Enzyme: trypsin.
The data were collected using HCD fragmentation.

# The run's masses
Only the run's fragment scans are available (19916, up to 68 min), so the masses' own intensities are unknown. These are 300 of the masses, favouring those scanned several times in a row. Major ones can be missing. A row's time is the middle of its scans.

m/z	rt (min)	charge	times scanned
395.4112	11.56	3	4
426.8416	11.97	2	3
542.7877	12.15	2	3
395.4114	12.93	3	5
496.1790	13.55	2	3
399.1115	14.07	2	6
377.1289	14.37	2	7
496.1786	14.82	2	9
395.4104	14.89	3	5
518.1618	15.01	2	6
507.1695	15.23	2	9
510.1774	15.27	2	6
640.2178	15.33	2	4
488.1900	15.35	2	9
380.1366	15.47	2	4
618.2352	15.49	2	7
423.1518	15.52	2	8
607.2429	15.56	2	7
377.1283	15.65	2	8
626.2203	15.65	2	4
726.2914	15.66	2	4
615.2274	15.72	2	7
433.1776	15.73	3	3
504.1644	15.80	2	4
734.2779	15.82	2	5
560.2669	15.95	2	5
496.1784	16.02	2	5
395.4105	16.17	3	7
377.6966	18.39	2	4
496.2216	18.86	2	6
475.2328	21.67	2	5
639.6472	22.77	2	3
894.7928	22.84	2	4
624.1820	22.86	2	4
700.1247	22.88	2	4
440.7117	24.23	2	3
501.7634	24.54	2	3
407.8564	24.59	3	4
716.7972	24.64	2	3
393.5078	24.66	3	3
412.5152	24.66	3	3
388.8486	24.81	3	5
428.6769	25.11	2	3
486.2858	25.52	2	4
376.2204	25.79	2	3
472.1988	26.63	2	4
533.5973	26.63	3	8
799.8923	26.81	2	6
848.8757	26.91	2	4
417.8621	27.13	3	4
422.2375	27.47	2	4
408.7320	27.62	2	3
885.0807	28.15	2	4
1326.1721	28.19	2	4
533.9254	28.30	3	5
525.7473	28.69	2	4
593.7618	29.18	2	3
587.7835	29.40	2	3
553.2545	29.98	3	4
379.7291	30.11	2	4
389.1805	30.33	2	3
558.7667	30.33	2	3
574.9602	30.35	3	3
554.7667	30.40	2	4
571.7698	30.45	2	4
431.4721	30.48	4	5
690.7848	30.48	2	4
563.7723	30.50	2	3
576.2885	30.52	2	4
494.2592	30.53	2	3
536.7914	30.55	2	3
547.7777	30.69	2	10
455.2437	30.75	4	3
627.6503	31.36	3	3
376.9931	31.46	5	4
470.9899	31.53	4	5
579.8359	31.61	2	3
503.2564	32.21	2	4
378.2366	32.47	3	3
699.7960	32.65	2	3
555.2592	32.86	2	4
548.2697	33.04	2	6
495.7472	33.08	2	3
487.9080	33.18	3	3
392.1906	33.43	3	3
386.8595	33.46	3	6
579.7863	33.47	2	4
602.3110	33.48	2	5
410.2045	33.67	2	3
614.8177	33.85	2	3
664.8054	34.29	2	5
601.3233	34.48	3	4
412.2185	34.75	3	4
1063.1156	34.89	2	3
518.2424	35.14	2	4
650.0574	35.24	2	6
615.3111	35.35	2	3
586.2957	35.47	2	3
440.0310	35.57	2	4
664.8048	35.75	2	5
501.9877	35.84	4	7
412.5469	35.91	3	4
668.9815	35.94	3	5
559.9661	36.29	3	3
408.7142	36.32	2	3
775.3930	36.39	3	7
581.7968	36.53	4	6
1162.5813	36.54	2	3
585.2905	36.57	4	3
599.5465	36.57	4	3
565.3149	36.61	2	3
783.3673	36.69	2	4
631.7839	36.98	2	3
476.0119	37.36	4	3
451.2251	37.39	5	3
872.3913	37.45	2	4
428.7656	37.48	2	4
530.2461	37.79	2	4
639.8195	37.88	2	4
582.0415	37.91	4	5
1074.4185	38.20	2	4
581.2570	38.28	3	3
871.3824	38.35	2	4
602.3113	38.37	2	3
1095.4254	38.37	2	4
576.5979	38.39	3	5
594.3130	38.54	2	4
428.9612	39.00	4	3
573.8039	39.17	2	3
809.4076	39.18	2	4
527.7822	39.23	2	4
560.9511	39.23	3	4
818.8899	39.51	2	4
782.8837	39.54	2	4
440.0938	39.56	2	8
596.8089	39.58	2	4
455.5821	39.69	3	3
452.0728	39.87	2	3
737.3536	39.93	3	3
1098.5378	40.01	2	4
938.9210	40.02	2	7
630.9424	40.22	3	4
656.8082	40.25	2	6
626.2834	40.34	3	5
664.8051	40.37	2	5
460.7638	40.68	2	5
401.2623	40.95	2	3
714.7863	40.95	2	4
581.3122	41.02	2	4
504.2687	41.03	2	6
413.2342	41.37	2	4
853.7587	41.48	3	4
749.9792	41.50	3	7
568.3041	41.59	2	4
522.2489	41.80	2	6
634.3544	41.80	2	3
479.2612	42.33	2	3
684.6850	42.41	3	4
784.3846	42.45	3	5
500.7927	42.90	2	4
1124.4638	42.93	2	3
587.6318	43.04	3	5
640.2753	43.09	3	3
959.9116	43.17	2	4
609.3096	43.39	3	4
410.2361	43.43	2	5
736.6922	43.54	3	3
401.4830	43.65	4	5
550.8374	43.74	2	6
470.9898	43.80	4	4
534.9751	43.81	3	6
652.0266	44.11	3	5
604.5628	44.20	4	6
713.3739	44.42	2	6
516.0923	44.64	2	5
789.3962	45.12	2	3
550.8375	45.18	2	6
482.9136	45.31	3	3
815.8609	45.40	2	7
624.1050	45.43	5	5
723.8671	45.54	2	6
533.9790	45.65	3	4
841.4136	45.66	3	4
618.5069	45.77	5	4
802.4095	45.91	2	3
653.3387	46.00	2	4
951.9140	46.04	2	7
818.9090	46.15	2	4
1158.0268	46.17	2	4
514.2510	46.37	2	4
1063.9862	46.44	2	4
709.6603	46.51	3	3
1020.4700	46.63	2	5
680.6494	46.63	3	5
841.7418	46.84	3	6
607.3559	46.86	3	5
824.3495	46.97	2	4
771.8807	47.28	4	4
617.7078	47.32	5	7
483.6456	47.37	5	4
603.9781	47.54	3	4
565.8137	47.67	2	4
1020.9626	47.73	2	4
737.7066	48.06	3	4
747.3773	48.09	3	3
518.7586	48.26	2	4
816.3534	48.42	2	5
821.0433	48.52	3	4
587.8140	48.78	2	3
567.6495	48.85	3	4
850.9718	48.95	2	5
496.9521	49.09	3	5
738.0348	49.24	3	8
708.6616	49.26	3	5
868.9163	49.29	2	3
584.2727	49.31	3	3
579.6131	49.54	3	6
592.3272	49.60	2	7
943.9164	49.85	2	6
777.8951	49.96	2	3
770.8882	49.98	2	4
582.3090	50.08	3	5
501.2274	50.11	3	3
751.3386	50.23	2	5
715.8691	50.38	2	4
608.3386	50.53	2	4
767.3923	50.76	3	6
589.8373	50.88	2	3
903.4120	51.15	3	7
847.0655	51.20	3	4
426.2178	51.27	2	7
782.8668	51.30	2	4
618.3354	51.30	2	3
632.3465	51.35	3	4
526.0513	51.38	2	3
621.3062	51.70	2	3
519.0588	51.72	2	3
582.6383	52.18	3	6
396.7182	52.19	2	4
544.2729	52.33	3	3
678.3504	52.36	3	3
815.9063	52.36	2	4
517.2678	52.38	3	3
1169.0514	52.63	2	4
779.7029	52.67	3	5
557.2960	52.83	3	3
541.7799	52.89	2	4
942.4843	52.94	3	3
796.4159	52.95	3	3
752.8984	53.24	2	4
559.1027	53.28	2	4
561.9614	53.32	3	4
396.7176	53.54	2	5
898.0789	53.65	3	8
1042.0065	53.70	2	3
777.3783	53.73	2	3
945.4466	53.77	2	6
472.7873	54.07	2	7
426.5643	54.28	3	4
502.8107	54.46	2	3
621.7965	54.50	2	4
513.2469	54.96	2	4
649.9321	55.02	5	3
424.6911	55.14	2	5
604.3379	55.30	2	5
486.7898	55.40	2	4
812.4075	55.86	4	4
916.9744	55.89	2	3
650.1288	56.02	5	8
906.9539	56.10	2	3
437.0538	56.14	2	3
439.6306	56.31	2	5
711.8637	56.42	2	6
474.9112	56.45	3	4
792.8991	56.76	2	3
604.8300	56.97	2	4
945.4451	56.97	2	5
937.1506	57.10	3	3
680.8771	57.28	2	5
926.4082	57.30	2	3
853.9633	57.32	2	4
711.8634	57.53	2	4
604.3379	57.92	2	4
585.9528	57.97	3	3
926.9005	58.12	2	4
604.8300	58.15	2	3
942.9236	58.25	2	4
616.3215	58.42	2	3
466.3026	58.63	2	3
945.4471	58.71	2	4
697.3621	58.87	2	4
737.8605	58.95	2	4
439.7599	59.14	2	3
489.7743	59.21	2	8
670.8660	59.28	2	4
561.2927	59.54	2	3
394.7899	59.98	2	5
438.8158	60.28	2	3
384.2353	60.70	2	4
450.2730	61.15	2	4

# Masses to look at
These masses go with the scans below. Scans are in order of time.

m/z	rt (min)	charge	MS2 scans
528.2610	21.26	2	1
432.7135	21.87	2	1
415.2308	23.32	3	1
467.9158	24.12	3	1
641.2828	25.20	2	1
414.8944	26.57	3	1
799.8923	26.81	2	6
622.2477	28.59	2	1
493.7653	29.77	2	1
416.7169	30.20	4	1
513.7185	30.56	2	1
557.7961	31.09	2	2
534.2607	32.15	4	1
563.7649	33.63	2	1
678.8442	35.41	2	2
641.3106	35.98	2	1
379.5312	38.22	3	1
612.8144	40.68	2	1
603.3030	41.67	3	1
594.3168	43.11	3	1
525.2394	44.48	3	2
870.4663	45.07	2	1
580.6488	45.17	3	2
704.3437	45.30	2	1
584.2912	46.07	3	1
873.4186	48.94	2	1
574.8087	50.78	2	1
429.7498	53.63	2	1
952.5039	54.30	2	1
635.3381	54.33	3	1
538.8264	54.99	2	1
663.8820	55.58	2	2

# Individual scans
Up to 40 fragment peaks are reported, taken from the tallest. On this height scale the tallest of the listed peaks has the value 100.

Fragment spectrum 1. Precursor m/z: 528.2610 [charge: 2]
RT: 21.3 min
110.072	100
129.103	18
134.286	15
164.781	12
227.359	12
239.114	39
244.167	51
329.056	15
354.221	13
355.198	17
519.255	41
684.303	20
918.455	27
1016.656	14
Ion assignments: 244.167: y2 +PK | 918.455: y8 | 239.114: b2 +HT | 684.303: b6 | 129.103: y1-H2O | 355.198: y3-NH3 | 519.255: prec-H2O²⁺ | 110.072: H immonium
Top hit: HTQTTDQPK
Assignment confidence: 0.99

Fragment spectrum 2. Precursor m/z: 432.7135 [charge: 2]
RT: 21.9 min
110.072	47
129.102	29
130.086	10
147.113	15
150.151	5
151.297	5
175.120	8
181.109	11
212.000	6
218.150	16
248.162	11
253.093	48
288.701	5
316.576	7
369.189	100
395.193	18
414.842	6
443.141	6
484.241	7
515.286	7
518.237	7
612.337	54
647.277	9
Ion assignments: 147.113: y1 +K | 218.150: y2 +A | 515.286: y5 +PAE | 612.337: y6 +P | 253.093: b2 +HD | 518.237: b5 +PPA | 647.277: b6 +E | 129.102: y1-H2O | 130.086: y1-NH3 | 395.193: PPAE internal | 110.072: H immonium
Top hit: HDPPAEAK
Assignment confidence: 0.99

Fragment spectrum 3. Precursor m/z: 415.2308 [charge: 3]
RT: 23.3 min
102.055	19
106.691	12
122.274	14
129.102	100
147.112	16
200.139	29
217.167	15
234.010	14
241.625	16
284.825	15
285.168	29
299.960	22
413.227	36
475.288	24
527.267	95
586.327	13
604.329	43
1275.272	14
Ion assignments: 147.112: y1 +K | 475.288: y4 +EAK | 604.329: y5 +E | 285.168: b2 +RQ | 413.227: b3 +Q | 527.267: b4 +N | 129.102: y1-H2O | 586.327: y5-H2O | 200.139: AK internal | 102.055: E immonium
Top hit: RQQNLEEAKK
Assignment confidence: 0.99

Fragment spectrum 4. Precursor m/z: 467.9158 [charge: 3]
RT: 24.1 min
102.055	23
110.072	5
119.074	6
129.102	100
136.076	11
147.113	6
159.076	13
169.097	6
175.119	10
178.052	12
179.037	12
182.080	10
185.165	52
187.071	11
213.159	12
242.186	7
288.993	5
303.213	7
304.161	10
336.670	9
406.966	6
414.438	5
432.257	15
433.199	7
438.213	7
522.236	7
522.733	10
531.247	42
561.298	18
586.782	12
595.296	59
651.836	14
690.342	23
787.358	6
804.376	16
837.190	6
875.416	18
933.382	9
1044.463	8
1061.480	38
Ion assignments: 147.113: y1 +K | 303.213: y2 +R | 432.257: y3 +E | 561.298: y4 +E | 690.342: y5 +E | 804.376: y6 +N | 875.416: y7 +A | 438.213: y7²⁺ | 1061.480: y9 +GE | 531.247: y9²⁺ | 595.296: y10²⁺ +K | 651.836: y11²⁺ +L | 213.159: b2 +VL | 129.102: y1-H2O | 336.670: y5-H2O²⁺ | 787.358: y6-NH3 | 1044.463: y9-NH3 | 522.236: y9-H2O²⁺ | 522.733: y9-NH3²⁺ | 586.782: y10-NH3²⁺ | 185.165: a2 | 159.076: GE-CO internal | 187.071: GE internal | 242.186: LK internal | 102.055: E immonium
Top hit: VLKGEANEEERK
Assignment confidence: 0.99

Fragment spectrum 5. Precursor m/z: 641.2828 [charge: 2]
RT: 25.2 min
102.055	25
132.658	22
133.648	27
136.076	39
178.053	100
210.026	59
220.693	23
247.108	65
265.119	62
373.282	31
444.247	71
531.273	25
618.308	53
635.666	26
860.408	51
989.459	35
Ion assignments: 444.247: y4 | 531.273: y5 +S | 618.308: y6 +S | 860.408: y8 +NQ | 989.459: y9 +E | 102.055: a1 | 265.119: a2 | 136.076: Y immonium
Top hit: EYENQSSPEAK
Assignment confidence: 0.99

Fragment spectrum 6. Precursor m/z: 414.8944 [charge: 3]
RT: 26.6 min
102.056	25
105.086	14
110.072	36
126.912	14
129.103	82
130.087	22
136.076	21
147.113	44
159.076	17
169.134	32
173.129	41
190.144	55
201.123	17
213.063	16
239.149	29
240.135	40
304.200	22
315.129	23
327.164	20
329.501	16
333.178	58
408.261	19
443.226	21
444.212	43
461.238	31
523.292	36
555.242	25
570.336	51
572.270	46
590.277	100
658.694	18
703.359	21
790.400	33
Ion assignments: 147.113: y1 +K | 333.178: y3 +GE | 461.238: y4 +Q | 590.277: y5 +E | 703.359: y6 +L | 790.400: y7 +S | 129.103: y1-H2O | 130.087: y1-NH3 | 443.226: y4-H2O | 444.212: y4-NH3 | 572.270: y5-H2O | 239.149: b2-H2O | 240.135: b2-NH3 | 523.292: b5-NH3 | 173.129: SL-CO internal | 201.123: SL internal | 315.129: EQG internal | 102.056: E immonium
Top hit: QKPVSLEQGEK
Assignment confidence: 0.99

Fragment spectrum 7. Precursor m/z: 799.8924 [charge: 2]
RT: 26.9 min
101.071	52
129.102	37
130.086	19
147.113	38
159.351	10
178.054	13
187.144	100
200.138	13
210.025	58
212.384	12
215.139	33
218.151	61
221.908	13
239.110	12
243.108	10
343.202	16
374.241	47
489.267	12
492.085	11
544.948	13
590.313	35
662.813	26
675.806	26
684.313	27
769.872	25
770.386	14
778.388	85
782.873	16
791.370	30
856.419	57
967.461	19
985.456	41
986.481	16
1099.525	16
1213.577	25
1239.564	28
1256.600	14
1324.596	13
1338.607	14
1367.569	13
Ion assignments: -
Top hit: unassigned

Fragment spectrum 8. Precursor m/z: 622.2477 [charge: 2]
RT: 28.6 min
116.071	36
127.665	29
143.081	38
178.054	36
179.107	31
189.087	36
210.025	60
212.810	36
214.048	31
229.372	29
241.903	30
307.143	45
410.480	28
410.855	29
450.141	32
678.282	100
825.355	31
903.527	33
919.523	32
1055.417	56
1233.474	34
Ion assignments: 307.143: y2 +C(+57.02)K | 678.282: y6 | 825.355: y7 +F | 1055.417: y9 +DD | 189.087: b2 +ST
Top hit: STDDFN(+0.98)GAQC(+57.02)K
Assignment confidence: 0.75
Alternatives: STDDFNGAQ(+0.98)C(+57.02)K - 0.05
The peaks do not settle the modification site.

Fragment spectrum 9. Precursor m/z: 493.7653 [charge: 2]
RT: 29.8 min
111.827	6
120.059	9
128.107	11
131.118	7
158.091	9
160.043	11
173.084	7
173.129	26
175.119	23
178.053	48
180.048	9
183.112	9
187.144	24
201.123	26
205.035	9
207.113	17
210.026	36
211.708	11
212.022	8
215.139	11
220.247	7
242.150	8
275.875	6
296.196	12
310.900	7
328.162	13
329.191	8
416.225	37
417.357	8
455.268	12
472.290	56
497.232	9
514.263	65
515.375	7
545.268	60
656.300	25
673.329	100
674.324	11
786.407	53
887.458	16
Ion assignments: 175.119: y1 +R | 329.191: y3 +PG | 416.225: y4 +S | 545.268: y5 +E | 673.329: y6 +Q | 786.407: y7 +I | 887.458: y8 +T | 201.123: b2 +VT | 158.091: y1-NH3 | 656.300: y6-NH3 | 328.162: y6-H2O²⁺ | 183.112: b2-H2O | 296.196: b3-H2O | 173.129: a2 | 187.144: TI-CO internal | 215.139: TI internal | 242.150: IQ internal
Top hit: VTIQESPGR
Assignment confidence: 0.99

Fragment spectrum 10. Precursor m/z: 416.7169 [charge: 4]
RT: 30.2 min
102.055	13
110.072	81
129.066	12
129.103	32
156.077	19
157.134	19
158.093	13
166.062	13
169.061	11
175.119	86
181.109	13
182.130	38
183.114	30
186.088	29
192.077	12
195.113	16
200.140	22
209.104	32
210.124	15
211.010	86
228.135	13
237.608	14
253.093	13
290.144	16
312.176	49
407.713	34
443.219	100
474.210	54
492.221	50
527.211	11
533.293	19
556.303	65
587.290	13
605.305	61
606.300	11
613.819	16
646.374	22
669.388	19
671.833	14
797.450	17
Ion assignments: 175.119: y1 +R | 312.176: y2 +H | 443.219: y3 +M | 556.303: y4 +L | 669.388: y5 +I | 797.450: y6 +Q | 613.819: y10²⁺ | 158.093: y1-NH3 | 605.305: y10-NH3²⁺ | 157.134: a2 | 181.109: AH-CO internal | 209.104: AH internal | 253.093: HN(+0.98) internal | 102.055: E immonium | 110.072: H immonium
Top hit: LAHN(+0.98)GDKEQILMHR selected as M+1
Assignment confidence: 0.85

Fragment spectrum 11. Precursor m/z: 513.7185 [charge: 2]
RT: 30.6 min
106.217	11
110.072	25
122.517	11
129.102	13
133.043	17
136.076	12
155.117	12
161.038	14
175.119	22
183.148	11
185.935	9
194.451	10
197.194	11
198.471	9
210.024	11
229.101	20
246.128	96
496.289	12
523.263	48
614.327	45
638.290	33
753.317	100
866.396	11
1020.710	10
Ion assignments: 175.119: y1 +R | 523.263: y4 +GQY | 638.290: y5 +D | 753.317: y6 +D | 866.396: y7 +L | 133.043: a1 | 246.128: a2 | 136.076: Y immonium
Top hit: C(+57.02)LDDGQYR
Assignment confidence: 0.99

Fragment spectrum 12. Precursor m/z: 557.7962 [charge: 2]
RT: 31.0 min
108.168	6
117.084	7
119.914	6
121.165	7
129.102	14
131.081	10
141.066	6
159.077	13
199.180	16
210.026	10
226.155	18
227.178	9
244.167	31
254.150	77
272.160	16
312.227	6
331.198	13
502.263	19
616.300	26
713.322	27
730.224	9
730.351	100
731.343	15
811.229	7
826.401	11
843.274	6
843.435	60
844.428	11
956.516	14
Ion assignments: 244.167: y2 +PK | 331.198: y3 +S | 502.263: y5 +GN | 616.300: y6 +N | 730.351: y7 +N | 843.435: y8 +L | 956.516: y9 +L | 159.077: b2 +GT | 272.160: b3 +L | 129.102: y1-H2O | 226.155: y2-H2O | 713.322: y7-NH3 | 826.401: y8-NH3 | 141.066: b2-H2O | 254.150: b3-H2O | 131.081: a2 | 199.180: LL-CO internal | 227.178: LL internal
Top hit: GTLLNNGNSPK
Assignment confidence: 0.99

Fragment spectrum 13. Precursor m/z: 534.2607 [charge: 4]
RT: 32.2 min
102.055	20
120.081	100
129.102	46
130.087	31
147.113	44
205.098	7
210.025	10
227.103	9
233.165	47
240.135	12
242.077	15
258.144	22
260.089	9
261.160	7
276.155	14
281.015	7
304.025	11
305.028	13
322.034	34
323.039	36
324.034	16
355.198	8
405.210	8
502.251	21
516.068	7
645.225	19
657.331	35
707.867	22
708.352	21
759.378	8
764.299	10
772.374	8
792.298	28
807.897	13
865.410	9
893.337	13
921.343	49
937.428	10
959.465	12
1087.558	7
Ion assignments: 147.113: y1 +K | 276.155: y2 +E | 502.251: y4 +PE | 759.378: y6 +EK | 959.465: y8 +AE | 1087.558: y9 +K | 657.331: y11²⁺ +PE | 707.867: y12²⁺ +T | 772.374: y13²⁺ +E | 807.897: y14²⁺ +A | 937.428: y17²⁺ +GSD | 261.160: b2 +LF | 405.210: b4 +GS | 865.410: b16²⁺ | 129.102: y1-H2O | 130.087: y1-NH3 | 258.144: y2-H2O | 233.165: a2 | 205.098: FG internal | 227.103: PE internal | 242.077: GSD-H2O internal | 260.089: GSD internal | 355.198: PEK internal | 102.055: E immonium | 120.081: F immonium
Top hit: LFGSDAETPEKAEEKPEEK
Assignment confidence: 0.99

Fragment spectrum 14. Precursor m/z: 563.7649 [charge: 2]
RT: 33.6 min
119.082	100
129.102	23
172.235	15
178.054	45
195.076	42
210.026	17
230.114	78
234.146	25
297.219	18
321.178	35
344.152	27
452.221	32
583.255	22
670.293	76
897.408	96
Ion assignments: 234.146: y2 +SK | 321.178: y3 +S | 452.221: y4 +M | 583.255: y5 +M | 670.293: y6 +S | 897.408: y8 +NL | 230.114: b2 +TQ | 344.152: b3 +N | 129.102: y1-H2O
Top hit: TQNLSMMSSK
Assignment confidence: 0.99

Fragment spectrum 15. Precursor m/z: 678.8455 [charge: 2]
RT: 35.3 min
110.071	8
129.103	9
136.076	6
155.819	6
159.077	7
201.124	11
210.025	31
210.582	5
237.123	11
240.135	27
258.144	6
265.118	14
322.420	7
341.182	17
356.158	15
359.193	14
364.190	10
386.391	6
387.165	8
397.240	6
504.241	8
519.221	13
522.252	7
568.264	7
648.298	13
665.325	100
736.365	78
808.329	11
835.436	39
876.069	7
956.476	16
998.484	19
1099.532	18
Ion assignments: 568.264: y5 | 665.325: y6 +P | 736.365: y7 +A | 835.436: y8 +V | 998.484: y9 +Y | 1099.532: y10 +T | 159.077: b2 +GT | 258.144: b3 +V | 359.193: b4 +T | 522.252: b5 +Y | 129.103: y1-H2O | 648.298: y6-NH3 | 240.135: b3-H2O | 341.182: b4-H2O | 504.241: b5-H2O | 201.124: TV internal | 237.123: TY-CO internal | 265.118: TY internal | 356.158: PSGN internal | 519.221: PSGNY internal | 136.076: Y immonium
Top hit: GTVTYVAPSGNYK
Assignment confidence: 0.99

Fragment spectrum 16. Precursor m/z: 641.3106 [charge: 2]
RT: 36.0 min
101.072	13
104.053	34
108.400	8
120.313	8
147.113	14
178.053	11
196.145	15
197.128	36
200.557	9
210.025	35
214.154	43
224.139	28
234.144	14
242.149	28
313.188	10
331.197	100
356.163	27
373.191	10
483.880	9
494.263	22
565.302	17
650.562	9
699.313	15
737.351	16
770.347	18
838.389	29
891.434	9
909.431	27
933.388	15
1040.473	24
Ion assignments: 147.113: y1 +K | 234.144: y2 +S | 331.197: y3 +P | 494.263: y4 +Y | 565.302: y5 +A | 737.351: y7 +GD | 838.389: y8 +T | 909.431: y9 +A | 1040.473: y10 +M | 242.149: b2 +QL | 373.191: b3 +M | 313.188: y3-H2O | 891.434: y9-H2O | 224.139: b2-H2O | 356.163: b3-NH3 | 699.313: b7-H2O | 770.347: b8-H2O | 101.072: a1 | 214.154: a2 | 104.053: M immonium
Top hit: QLMATGDAYPSK
Assignment confidence: 0.99

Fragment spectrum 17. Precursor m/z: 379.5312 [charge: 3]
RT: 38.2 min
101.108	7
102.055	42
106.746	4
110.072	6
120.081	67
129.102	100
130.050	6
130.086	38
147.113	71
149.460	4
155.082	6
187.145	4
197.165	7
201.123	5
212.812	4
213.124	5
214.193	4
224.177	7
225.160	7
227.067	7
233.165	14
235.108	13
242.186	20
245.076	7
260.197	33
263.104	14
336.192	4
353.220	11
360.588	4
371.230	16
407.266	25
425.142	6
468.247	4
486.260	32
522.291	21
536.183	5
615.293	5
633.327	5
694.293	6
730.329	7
Ion assignments: 147.113: y1 +K | 260.197: y2 +L | 407.266: y3 +F | 522.291: y4 +D | 242.186: b2 +KL | 371.230: b3 +E | 486.260: b4 +D | 615.293: b5 +E | 730.329: b6 +D | 129.102: y1-H2O | 130.086: y1-NH3 | 633.327: y5-H2O | 224.177: b2-H2O | 225.160: b2-NH3 | 353.220: b3-H2O | 468.247: b4-H2O | 101.108: a1 | 214.193: a2 | 227.067: ED-H2O internal | 235.108: DF-CO internal | 245.076: ED internal | 263.104: DF internal | 102.055: E immonium | 120.081: F immonium
Top hit: KLEDEDFLK
Assignment confidence: 0.99

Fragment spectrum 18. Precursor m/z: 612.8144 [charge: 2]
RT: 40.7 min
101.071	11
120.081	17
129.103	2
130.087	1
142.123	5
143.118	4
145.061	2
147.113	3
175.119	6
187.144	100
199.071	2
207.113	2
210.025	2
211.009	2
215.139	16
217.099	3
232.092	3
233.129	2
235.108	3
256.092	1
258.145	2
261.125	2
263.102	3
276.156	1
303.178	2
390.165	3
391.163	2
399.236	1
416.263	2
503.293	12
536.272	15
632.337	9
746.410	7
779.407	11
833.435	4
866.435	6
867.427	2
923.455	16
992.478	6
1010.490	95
Ion assignments: 175.119: y1 +R | 303.178: y2 +Q | 416.263: y3 +L | 503.293: y4 +S | 632.337: y5 +E | 779.407: y6 +F | 866.435: y7 +S | 923.455: y8 +G | 1010.490: y9 +S | 215.139: b2 +TI | 399.236: y3-NH3 | 992.478: y9-H2O | 187.144: a2 | 145.061: SG internal | 207.113: SF-CO internal | 217.099: SF-H2O internal | 232.092: SGS internal | 235.108: SF internal | 258.145: ISG internal | 101.071: Q immonium | 120.081: F immonium
Top hit: TISGSFESLQR
Assignment confidence: 0.99

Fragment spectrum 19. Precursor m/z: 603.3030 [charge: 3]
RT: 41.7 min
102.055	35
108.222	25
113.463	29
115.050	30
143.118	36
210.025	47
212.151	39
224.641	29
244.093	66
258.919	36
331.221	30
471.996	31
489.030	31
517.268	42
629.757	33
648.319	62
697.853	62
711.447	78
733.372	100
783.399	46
Ion assignments: 331.221: y2 +RR | 517.268: y9²⁺ | 648.319: y11²⁺ +FD | 697.853: y12²⁺ +V | 733.372: y13²⁺ +A | 115.050: b2 +GG | 244.093: b3 +E | 102.055: E immonium
Top hit: GGEVAVFDATNSTLDRR
Assignment confidence: 0.90

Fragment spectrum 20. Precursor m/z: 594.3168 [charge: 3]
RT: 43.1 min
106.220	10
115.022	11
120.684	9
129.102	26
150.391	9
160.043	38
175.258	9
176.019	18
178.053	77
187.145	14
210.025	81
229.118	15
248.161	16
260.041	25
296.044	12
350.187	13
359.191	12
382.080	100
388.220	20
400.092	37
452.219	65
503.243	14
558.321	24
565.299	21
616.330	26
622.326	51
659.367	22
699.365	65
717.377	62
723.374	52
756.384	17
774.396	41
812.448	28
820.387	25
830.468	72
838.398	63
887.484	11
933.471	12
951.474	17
Ion assignments: 248.161: y2 +TK | 452.219: y4 +GM(+15.99) | 565.299: y5 +I | 622.326: y6 +G | 723.374: y7 +T | 838.398: y8 +D | 951.474: y9 +I | 503.243: b5 | 616.330: b6 +L | 717.377: b7 +T | 359.191: b7²⁺ | 830.468: b8 +I | 129.102: y1-H2O | 388.220: y4-CH4SO | 558.321: y6-CH4SO | 820.387: y8-H2O | 887.484: y9-CH4SO | 933.471: y9-H2O | 774.396: y15-H2O²⁺ | 699.365: b7-H2O | 350.187: b7-H2O²⁺ | 812.448: b8-H2O | 229.118: ID internal
Top hit: KSEGTLTIIDTGIGM(+15.99)TK
Assignment confidence: 0.99

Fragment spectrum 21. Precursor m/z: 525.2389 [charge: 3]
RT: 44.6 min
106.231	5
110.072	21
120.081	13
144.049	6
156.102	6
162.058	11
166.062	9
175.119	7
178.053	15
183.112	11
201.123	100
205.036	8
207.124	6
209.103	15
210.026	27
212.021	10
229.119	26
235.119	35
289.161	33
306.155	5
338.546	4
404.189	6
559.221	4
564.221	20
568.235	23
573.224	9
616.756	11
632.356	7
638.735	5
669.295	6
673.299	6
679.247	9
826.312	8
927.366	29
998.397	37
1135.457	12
Ion assignments: 175.119: y1 +R | 289.161: y2 +N | 404.189: y3 +D | 564.221: y4 +C(+57.02) | 679.247: y5 +D | 826.312: y6 +F | 927.366: y7 +T | 998.397: y8 +A | 1135.457: y9 +H | 568.235: y9²⁺ | 616.756: y10²⁺ +P | 673.299: y11²⁺ +L | 229.119: b2 +DL | 559.221: y9-H2O²⁺ | 201.123: a2 | 207.124: PH-CO internal | 209.103: HA internal | 235.119: PH internal | 306.155: PHA internal | 669.295: PHATFD internal | 110.072: H immonium | 120.081: F immonium
Top hit: DLLPHATFDC(+57.02)DNR
Assignment confidence: 0.99

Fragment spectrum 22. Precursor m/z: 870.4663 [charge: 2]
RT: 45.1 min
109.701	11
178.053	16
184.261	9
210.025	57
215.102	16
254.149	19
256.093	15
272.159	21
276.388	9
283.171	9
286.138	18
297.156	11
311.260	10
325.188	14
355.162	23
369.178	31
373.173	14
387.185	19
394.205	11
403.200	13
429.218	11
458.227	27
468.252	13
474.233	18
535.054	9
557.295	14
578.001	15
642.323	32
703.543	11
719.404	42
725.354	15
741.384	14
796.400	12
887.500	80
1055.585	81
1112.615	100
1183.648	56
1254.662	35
Ion assignments: 719.404: y7 | 887.500: y9 +PA | 1055.585: y11 +PA | 1112.615: y12 +G | 1183.648: y13 +A | 1254.662: y14 +A | 215.102: b2 +VD | 286.138: b3 +A | 373.173: b4 +S | 557.295: b6 +LA | 355.162: b4-H2O | 468.252: b5-H2O | 254.149: ASL-H2O internal | 272.159: ASL internal | 297.156: AAGP internal | 387.185: DASL internal | 403.200: APYA internal | 474.233: PYAAA internal
Top hit: VDASLAAGPAPAPYAAAVK
Assignment confidence: 0.99

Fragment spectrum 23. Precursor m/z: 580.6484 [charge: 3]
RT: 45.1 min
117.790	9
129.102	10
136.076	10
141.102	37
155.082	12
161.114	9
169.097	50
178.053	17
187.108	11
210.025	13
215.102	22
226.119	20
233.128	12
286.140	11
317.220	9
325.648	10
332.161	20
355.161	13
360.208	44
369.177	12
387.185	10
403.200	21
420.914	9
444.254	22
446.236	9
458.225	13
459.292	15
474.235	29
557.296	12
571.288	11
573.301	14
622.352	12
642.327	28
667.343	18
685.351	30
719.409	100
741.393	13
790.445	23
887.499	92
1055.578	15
Same neutral mass as scan 22, in a different charge state and at about the same time. Recurring here: that scan's b2, b3, b6, y7, y9 and y11.
Ion assignments: 317.220: y3 +AVK | 459.292: y5 +AA | 622.352: y6 +Y | 719.409: y7 +P | 360.208: y7²⁺ | 790.445: y8 +A | 887.499: y9 +P | 444.254: y9²⁺ | 1055.578: y11 +PA | 215.102: b2 +VD | 286.140: b3 +A | 557.296: b6 +SLA | 685.351: b8 +AG | 129.102: y1-H2O | 355.161: b4-H2O | 667.343: b8-H2O | 187.108: a2 | 141.102: PA-CO internal | 155.082: GP internal | 169.097: PA internal | 226.119: AGP internal | 332.161: APY internal | 387.185: DASL internal | 403.200: APYA internal | 474.235: PYAAA internal | 571.288: PAPYAA internal | 573.301: PYAAAV internal | 136.076: Y immonium
Top hit: VDASLAAGPAPAPYAAAVK
Assignment confidence: 0.99

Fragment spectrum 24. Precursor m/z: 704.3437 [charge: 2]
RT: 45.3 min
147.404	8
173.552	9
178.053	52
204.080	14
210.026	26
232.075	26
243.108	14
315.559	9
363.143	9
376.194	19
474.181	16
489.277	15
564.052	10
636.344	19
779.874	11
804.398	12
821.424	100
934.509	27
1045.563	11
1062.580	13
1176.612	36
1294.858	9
Ion assignments: 376.194: y3 +SNR | 489.277: y4 +L | 636.344: y5 +F | 821.424: y7 +GQ | 934.509: y8 +L | 1062.580: y9 +Q | 1176.612: y10 +N | 232.075: b2 +AC(+57.02) | 474.181: b4 +NQ | 804.398: y7-NH3 | 204.080: a2 | 243.108: NQ internal
Top hit: AC(+57.02)NQLGQFLSNR
Assignment confidence: 0.99

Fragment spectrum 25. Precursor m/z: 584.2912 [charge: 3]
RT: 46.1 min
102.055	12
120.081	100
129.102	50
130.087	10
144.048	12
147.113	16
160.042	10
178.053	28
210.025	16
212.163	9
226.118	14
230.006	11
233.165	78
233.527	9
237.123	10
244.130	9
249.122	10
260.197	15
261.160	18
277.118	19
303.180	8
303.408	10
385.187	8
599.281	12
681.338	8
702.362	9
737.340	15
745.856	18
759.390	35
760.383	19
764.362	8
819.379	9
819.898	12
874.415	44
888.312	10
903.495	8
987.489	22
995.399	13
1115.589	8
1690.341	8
Ion assignments: 147.113: y1 +K | 260.197: y2 +I | 702.362: y6 | 759.390: y7 +G | 874.415: y8 +D | 987.489: y9 +I | 1115.589: y10 +K | 681.338: y12²⁺ +MD | 745.856: y13²⁺ +E | 819.379: y14²⁺ +F | 261.160: b2 +LF | 764.362: b6 | 129.102: y1-H2O | 130.087: y1-NH3 | 737.340: b13-H2O²⁺ | 233.165: a2 | 244.130: DK internal | 249.122: FE-CO internal | 277.118: FE internal | 102.055: E immonium | 120.081: F immonium
Top hit: LFEMDKIDGPSEEIK
Assignment confidence: 0.99

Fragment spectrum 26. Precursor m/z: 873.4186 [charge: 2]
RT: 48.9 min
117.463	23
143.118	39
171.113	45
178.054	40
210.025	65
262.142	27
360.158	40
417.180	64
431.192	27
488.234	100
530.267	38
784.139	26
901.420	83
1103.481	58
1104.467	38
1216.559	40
Ion assignments: 262.142: y2 +DK | 488.234: y4 +PE | 901.420: y9 | 1103.481: y11 +SD | 1216.559: y12 +I | 171.113: b2 +AV | 417.180: b4 +MD | 530.267: b5 +L | 143.118: a2 | 360.158: MDL internal
Top hit: AVMDLISDPSAGTPEDK
Assignment confidence: 0.90

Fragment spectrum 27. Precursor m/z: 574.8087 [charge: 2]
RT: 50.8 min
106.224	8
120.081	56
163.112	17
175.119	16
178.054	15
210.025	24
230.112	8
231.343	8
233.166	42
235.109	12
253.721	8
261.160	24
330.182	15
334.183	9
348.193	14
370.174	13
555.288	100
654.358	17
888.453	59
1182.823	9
Ion assignments: 175.119: y1 +R | 555.288: y5 | 654.358: y6 +V | 888.453: y8 +SF | 261.160: b2 +FL | 348.193: b3 +S | 370.174: y3-NH3 | 330.182: b3-H2O | 233.166: a2 | 235.109: SF internal | 120.081: F immonium
Top hit: FLSFVPAPDR
Assignment confidence: 0.99

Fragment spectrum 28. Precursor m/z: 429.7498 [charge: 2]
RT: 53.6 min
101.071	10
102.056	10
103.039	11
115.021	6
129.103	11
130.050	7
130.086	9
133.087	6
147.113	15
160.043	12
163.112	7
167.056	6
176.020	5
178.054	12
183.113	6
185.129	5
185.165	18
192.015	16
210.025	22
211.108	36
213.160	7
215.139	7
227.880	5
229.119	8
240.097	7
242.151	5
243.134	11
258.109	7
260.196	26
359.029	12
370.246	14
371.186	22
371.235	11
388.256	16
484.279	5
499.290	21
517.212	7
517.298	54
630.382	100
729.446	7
Ion assignments: 147.113: y1 +K | 260.196: y2 +L | 388.256: y3 +Q | 517.298: y4 +E | 630.382: y5 +L | 229.119: b2 +VE | 129.103: y1-H2O | 130.086: y1-NH3 | 370.246: y3-H2O | 499.290: y4-H2O | 211.108: b2-H2O | 215.139: EL-CO internal | 240.097: EQ-H2O internal | 242.151: QL internal | 243.134: EL internal | 258.109: EQ internal | 484.279: LEQL internal | 101.071: Q immonium | 102.056: E immonium
Top hit: VELEQLK
Assignment confidence: 0.60
Alternatives: EVLEIQK - 0.10; EVIELQK - 0.10; EVEQLIK - 0.05

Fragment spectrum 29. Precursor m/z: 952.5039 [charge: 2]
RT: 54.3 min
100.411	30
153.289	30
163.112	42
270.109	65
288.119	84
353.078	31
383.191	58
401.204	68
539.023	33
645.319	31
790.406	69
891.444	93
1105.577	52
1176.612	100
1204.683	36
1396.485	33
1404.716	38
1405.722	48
Ion assignments: 790.406: y9 | 891.444: y10 +T | 1105.577: y12 +TL | 1176.612: y13 +A | 1404.716: y15 +DI | 288.119: b3 +ADT | 401.204: b4 +I | 645.319: y7-NH3 | 270.109: b3-H2O | 383.191: b4-H2O | 1405.722: y15 isotope
Top hit: ADTIVDIATLTGAQGTATGK
Assignment confidence: 0.90

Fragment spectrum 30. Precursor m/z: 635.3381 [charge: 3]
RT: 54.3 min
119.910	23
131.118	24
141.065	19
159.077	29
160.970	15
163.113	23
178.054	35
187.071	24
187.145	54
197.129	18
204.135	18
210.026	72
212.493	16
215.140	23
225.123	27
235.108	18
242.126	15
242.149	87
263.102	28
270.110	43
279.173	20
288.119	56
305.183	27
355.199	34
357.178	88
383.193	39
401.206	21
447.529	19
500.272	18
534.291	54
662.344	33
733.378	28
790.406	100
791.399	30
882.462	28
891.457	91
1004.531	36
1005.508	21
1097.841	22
Same neutral mass as scan 29, at another charge and at about the same time. Shared peaks include scan 29's b3, b4, y9 and y10.
Ion assignments: 204.135: y2 +GK | 305.183: y3 +T | 534.291: y6 +GTA | 662.344: y7 +Q | 733.378: y8 +A | 790.406: y9 +G | 891.457: y10 +T | 1004.531: y11 +L | 187.071: b2 +AD | 288.119: b3 +T | 401.206: b4 +I | 500.272: b5 +V | 270.110: b3-H2O | 383.193: b4-H2O | 882.462: b9-H2O | 159.077: a2 | 187.145: TI-CO internal | 197.129: TI-H2O internal | 215.140: TI internal
Top hit: ADTIVDIATLTGAQGTATGK
Assignment confidence: 0.99

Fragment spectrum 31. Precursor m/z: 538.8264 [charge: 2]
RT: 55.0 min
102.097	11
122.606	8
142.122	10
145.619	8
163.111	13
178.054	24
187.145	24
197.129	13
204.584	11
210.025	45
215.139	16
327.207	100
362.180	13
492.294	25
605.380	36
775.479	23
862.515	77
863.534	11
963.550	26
Ion assignments: 492.294: y4 | 605.380: y5 +L | 775.479: y7 +GL | 862.515: y8 +S | 963.550: y9 +T | 215.139: b2 +LT | 362.180: y3-NH3 | 197.129: b2-H2O | 187.145: a2
Top hit: LTSGLLLFGR
Assignment confidence: 0.99

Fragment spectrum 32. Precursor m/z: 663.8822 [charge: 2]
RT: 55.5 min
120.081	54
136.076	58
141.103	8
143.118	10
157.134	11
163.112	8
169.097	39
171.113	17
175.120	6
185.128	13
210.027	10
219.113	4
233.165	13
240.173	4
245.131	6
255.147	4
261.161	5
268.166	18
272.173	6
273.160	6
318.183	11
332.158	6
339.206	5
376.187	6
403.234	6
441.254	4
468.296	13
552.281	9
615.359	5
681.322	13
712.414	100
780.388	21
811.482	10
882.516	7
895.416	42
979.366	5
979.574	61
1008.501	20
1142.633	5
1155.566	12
Ion assignments: 175.120: y1 +R | 272.173: y2 +P | 468.296: y4 +PV | 811.482: y7 +VPF | 882.516: y8 +A | 979.574: y9 +P | 1142.633: y10 +Y | 185.128: b2 +AL | 615.359: b6 | 712.414: b7 +P | 255.147: y2-NH3 | 157.134: a2 | 141.103: PA-CO internal | 143.118: AV-CO internal | 169.097: PA internal | 171.113: AV internal | 245.131: PF internal | 268.166: PAV internal | 441.254: VPFP internal | 120.081: F immonium | 136.076: Y immonium
Top hit: ALYPAVPFPVPR
Assignment confidence: 0.99

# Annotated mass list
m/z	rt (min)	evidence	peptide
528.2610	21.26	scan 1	HTQTTDQPK
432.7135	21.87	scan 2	HDPPAEAK
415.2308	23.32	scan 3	RQQNLEEAKK
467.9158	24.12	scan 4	VLKGEANEEERK
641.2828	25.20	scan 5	EYENQSSPEAK
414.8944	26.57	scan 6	QKPVSLEQGEK
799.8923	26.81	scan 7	no label
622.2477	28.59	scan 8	STDDFN(+0.98)GAQC(+57.02)K (uncertain)
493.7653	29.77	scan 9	VTIQESPGR
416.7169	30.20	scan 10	LAHN(+0.98)GDKEQILMHR selected as M+1
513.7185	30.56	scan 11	C(+57.02)LDDGQYR
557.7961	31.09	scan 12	GTLLNNGNSPK
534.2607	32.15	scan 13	LFGSDAETPEKAEEKPEEK
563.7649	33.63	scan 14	TQNLSMMSSK
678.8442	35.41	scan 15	GTVTYVAPSGNYK
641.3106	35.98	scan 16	QLMATGDAYPSK
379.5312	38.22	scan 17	KLEDEDFLK
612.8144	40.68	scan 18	TISGSFESLQR
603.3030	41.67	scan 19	GGEVAVFDATNSTLDRR
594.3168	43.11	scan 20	KSEGTLTIIDTGIGM(+15.99)TK
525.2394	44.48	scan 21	DLLPHATFDC(+57.02)DNR
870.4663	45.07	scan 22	VDASLAAGPAPAPYAAAVK
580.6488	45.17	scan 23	VDASLAAGPAPAPYAAAVK
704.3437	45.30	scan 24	AC(+57.02)NQLGQFLSNR
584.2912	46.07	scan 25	LFEMDKIDGPSEEIK
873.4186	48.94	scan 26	AVMDLISDPSAGTPEDK
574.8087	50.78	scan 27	FLSFVPAPDR
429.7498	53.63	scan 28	VELEQLK (uncertain)
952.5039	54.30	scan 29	ADTIVDIATLTGAQGTATGK
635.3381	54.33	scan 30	ADTIVDIATLTGAQGTATGK
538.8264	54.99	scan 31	LTSGLLLFGR
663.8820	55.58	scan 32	ALYPAVPFPVPR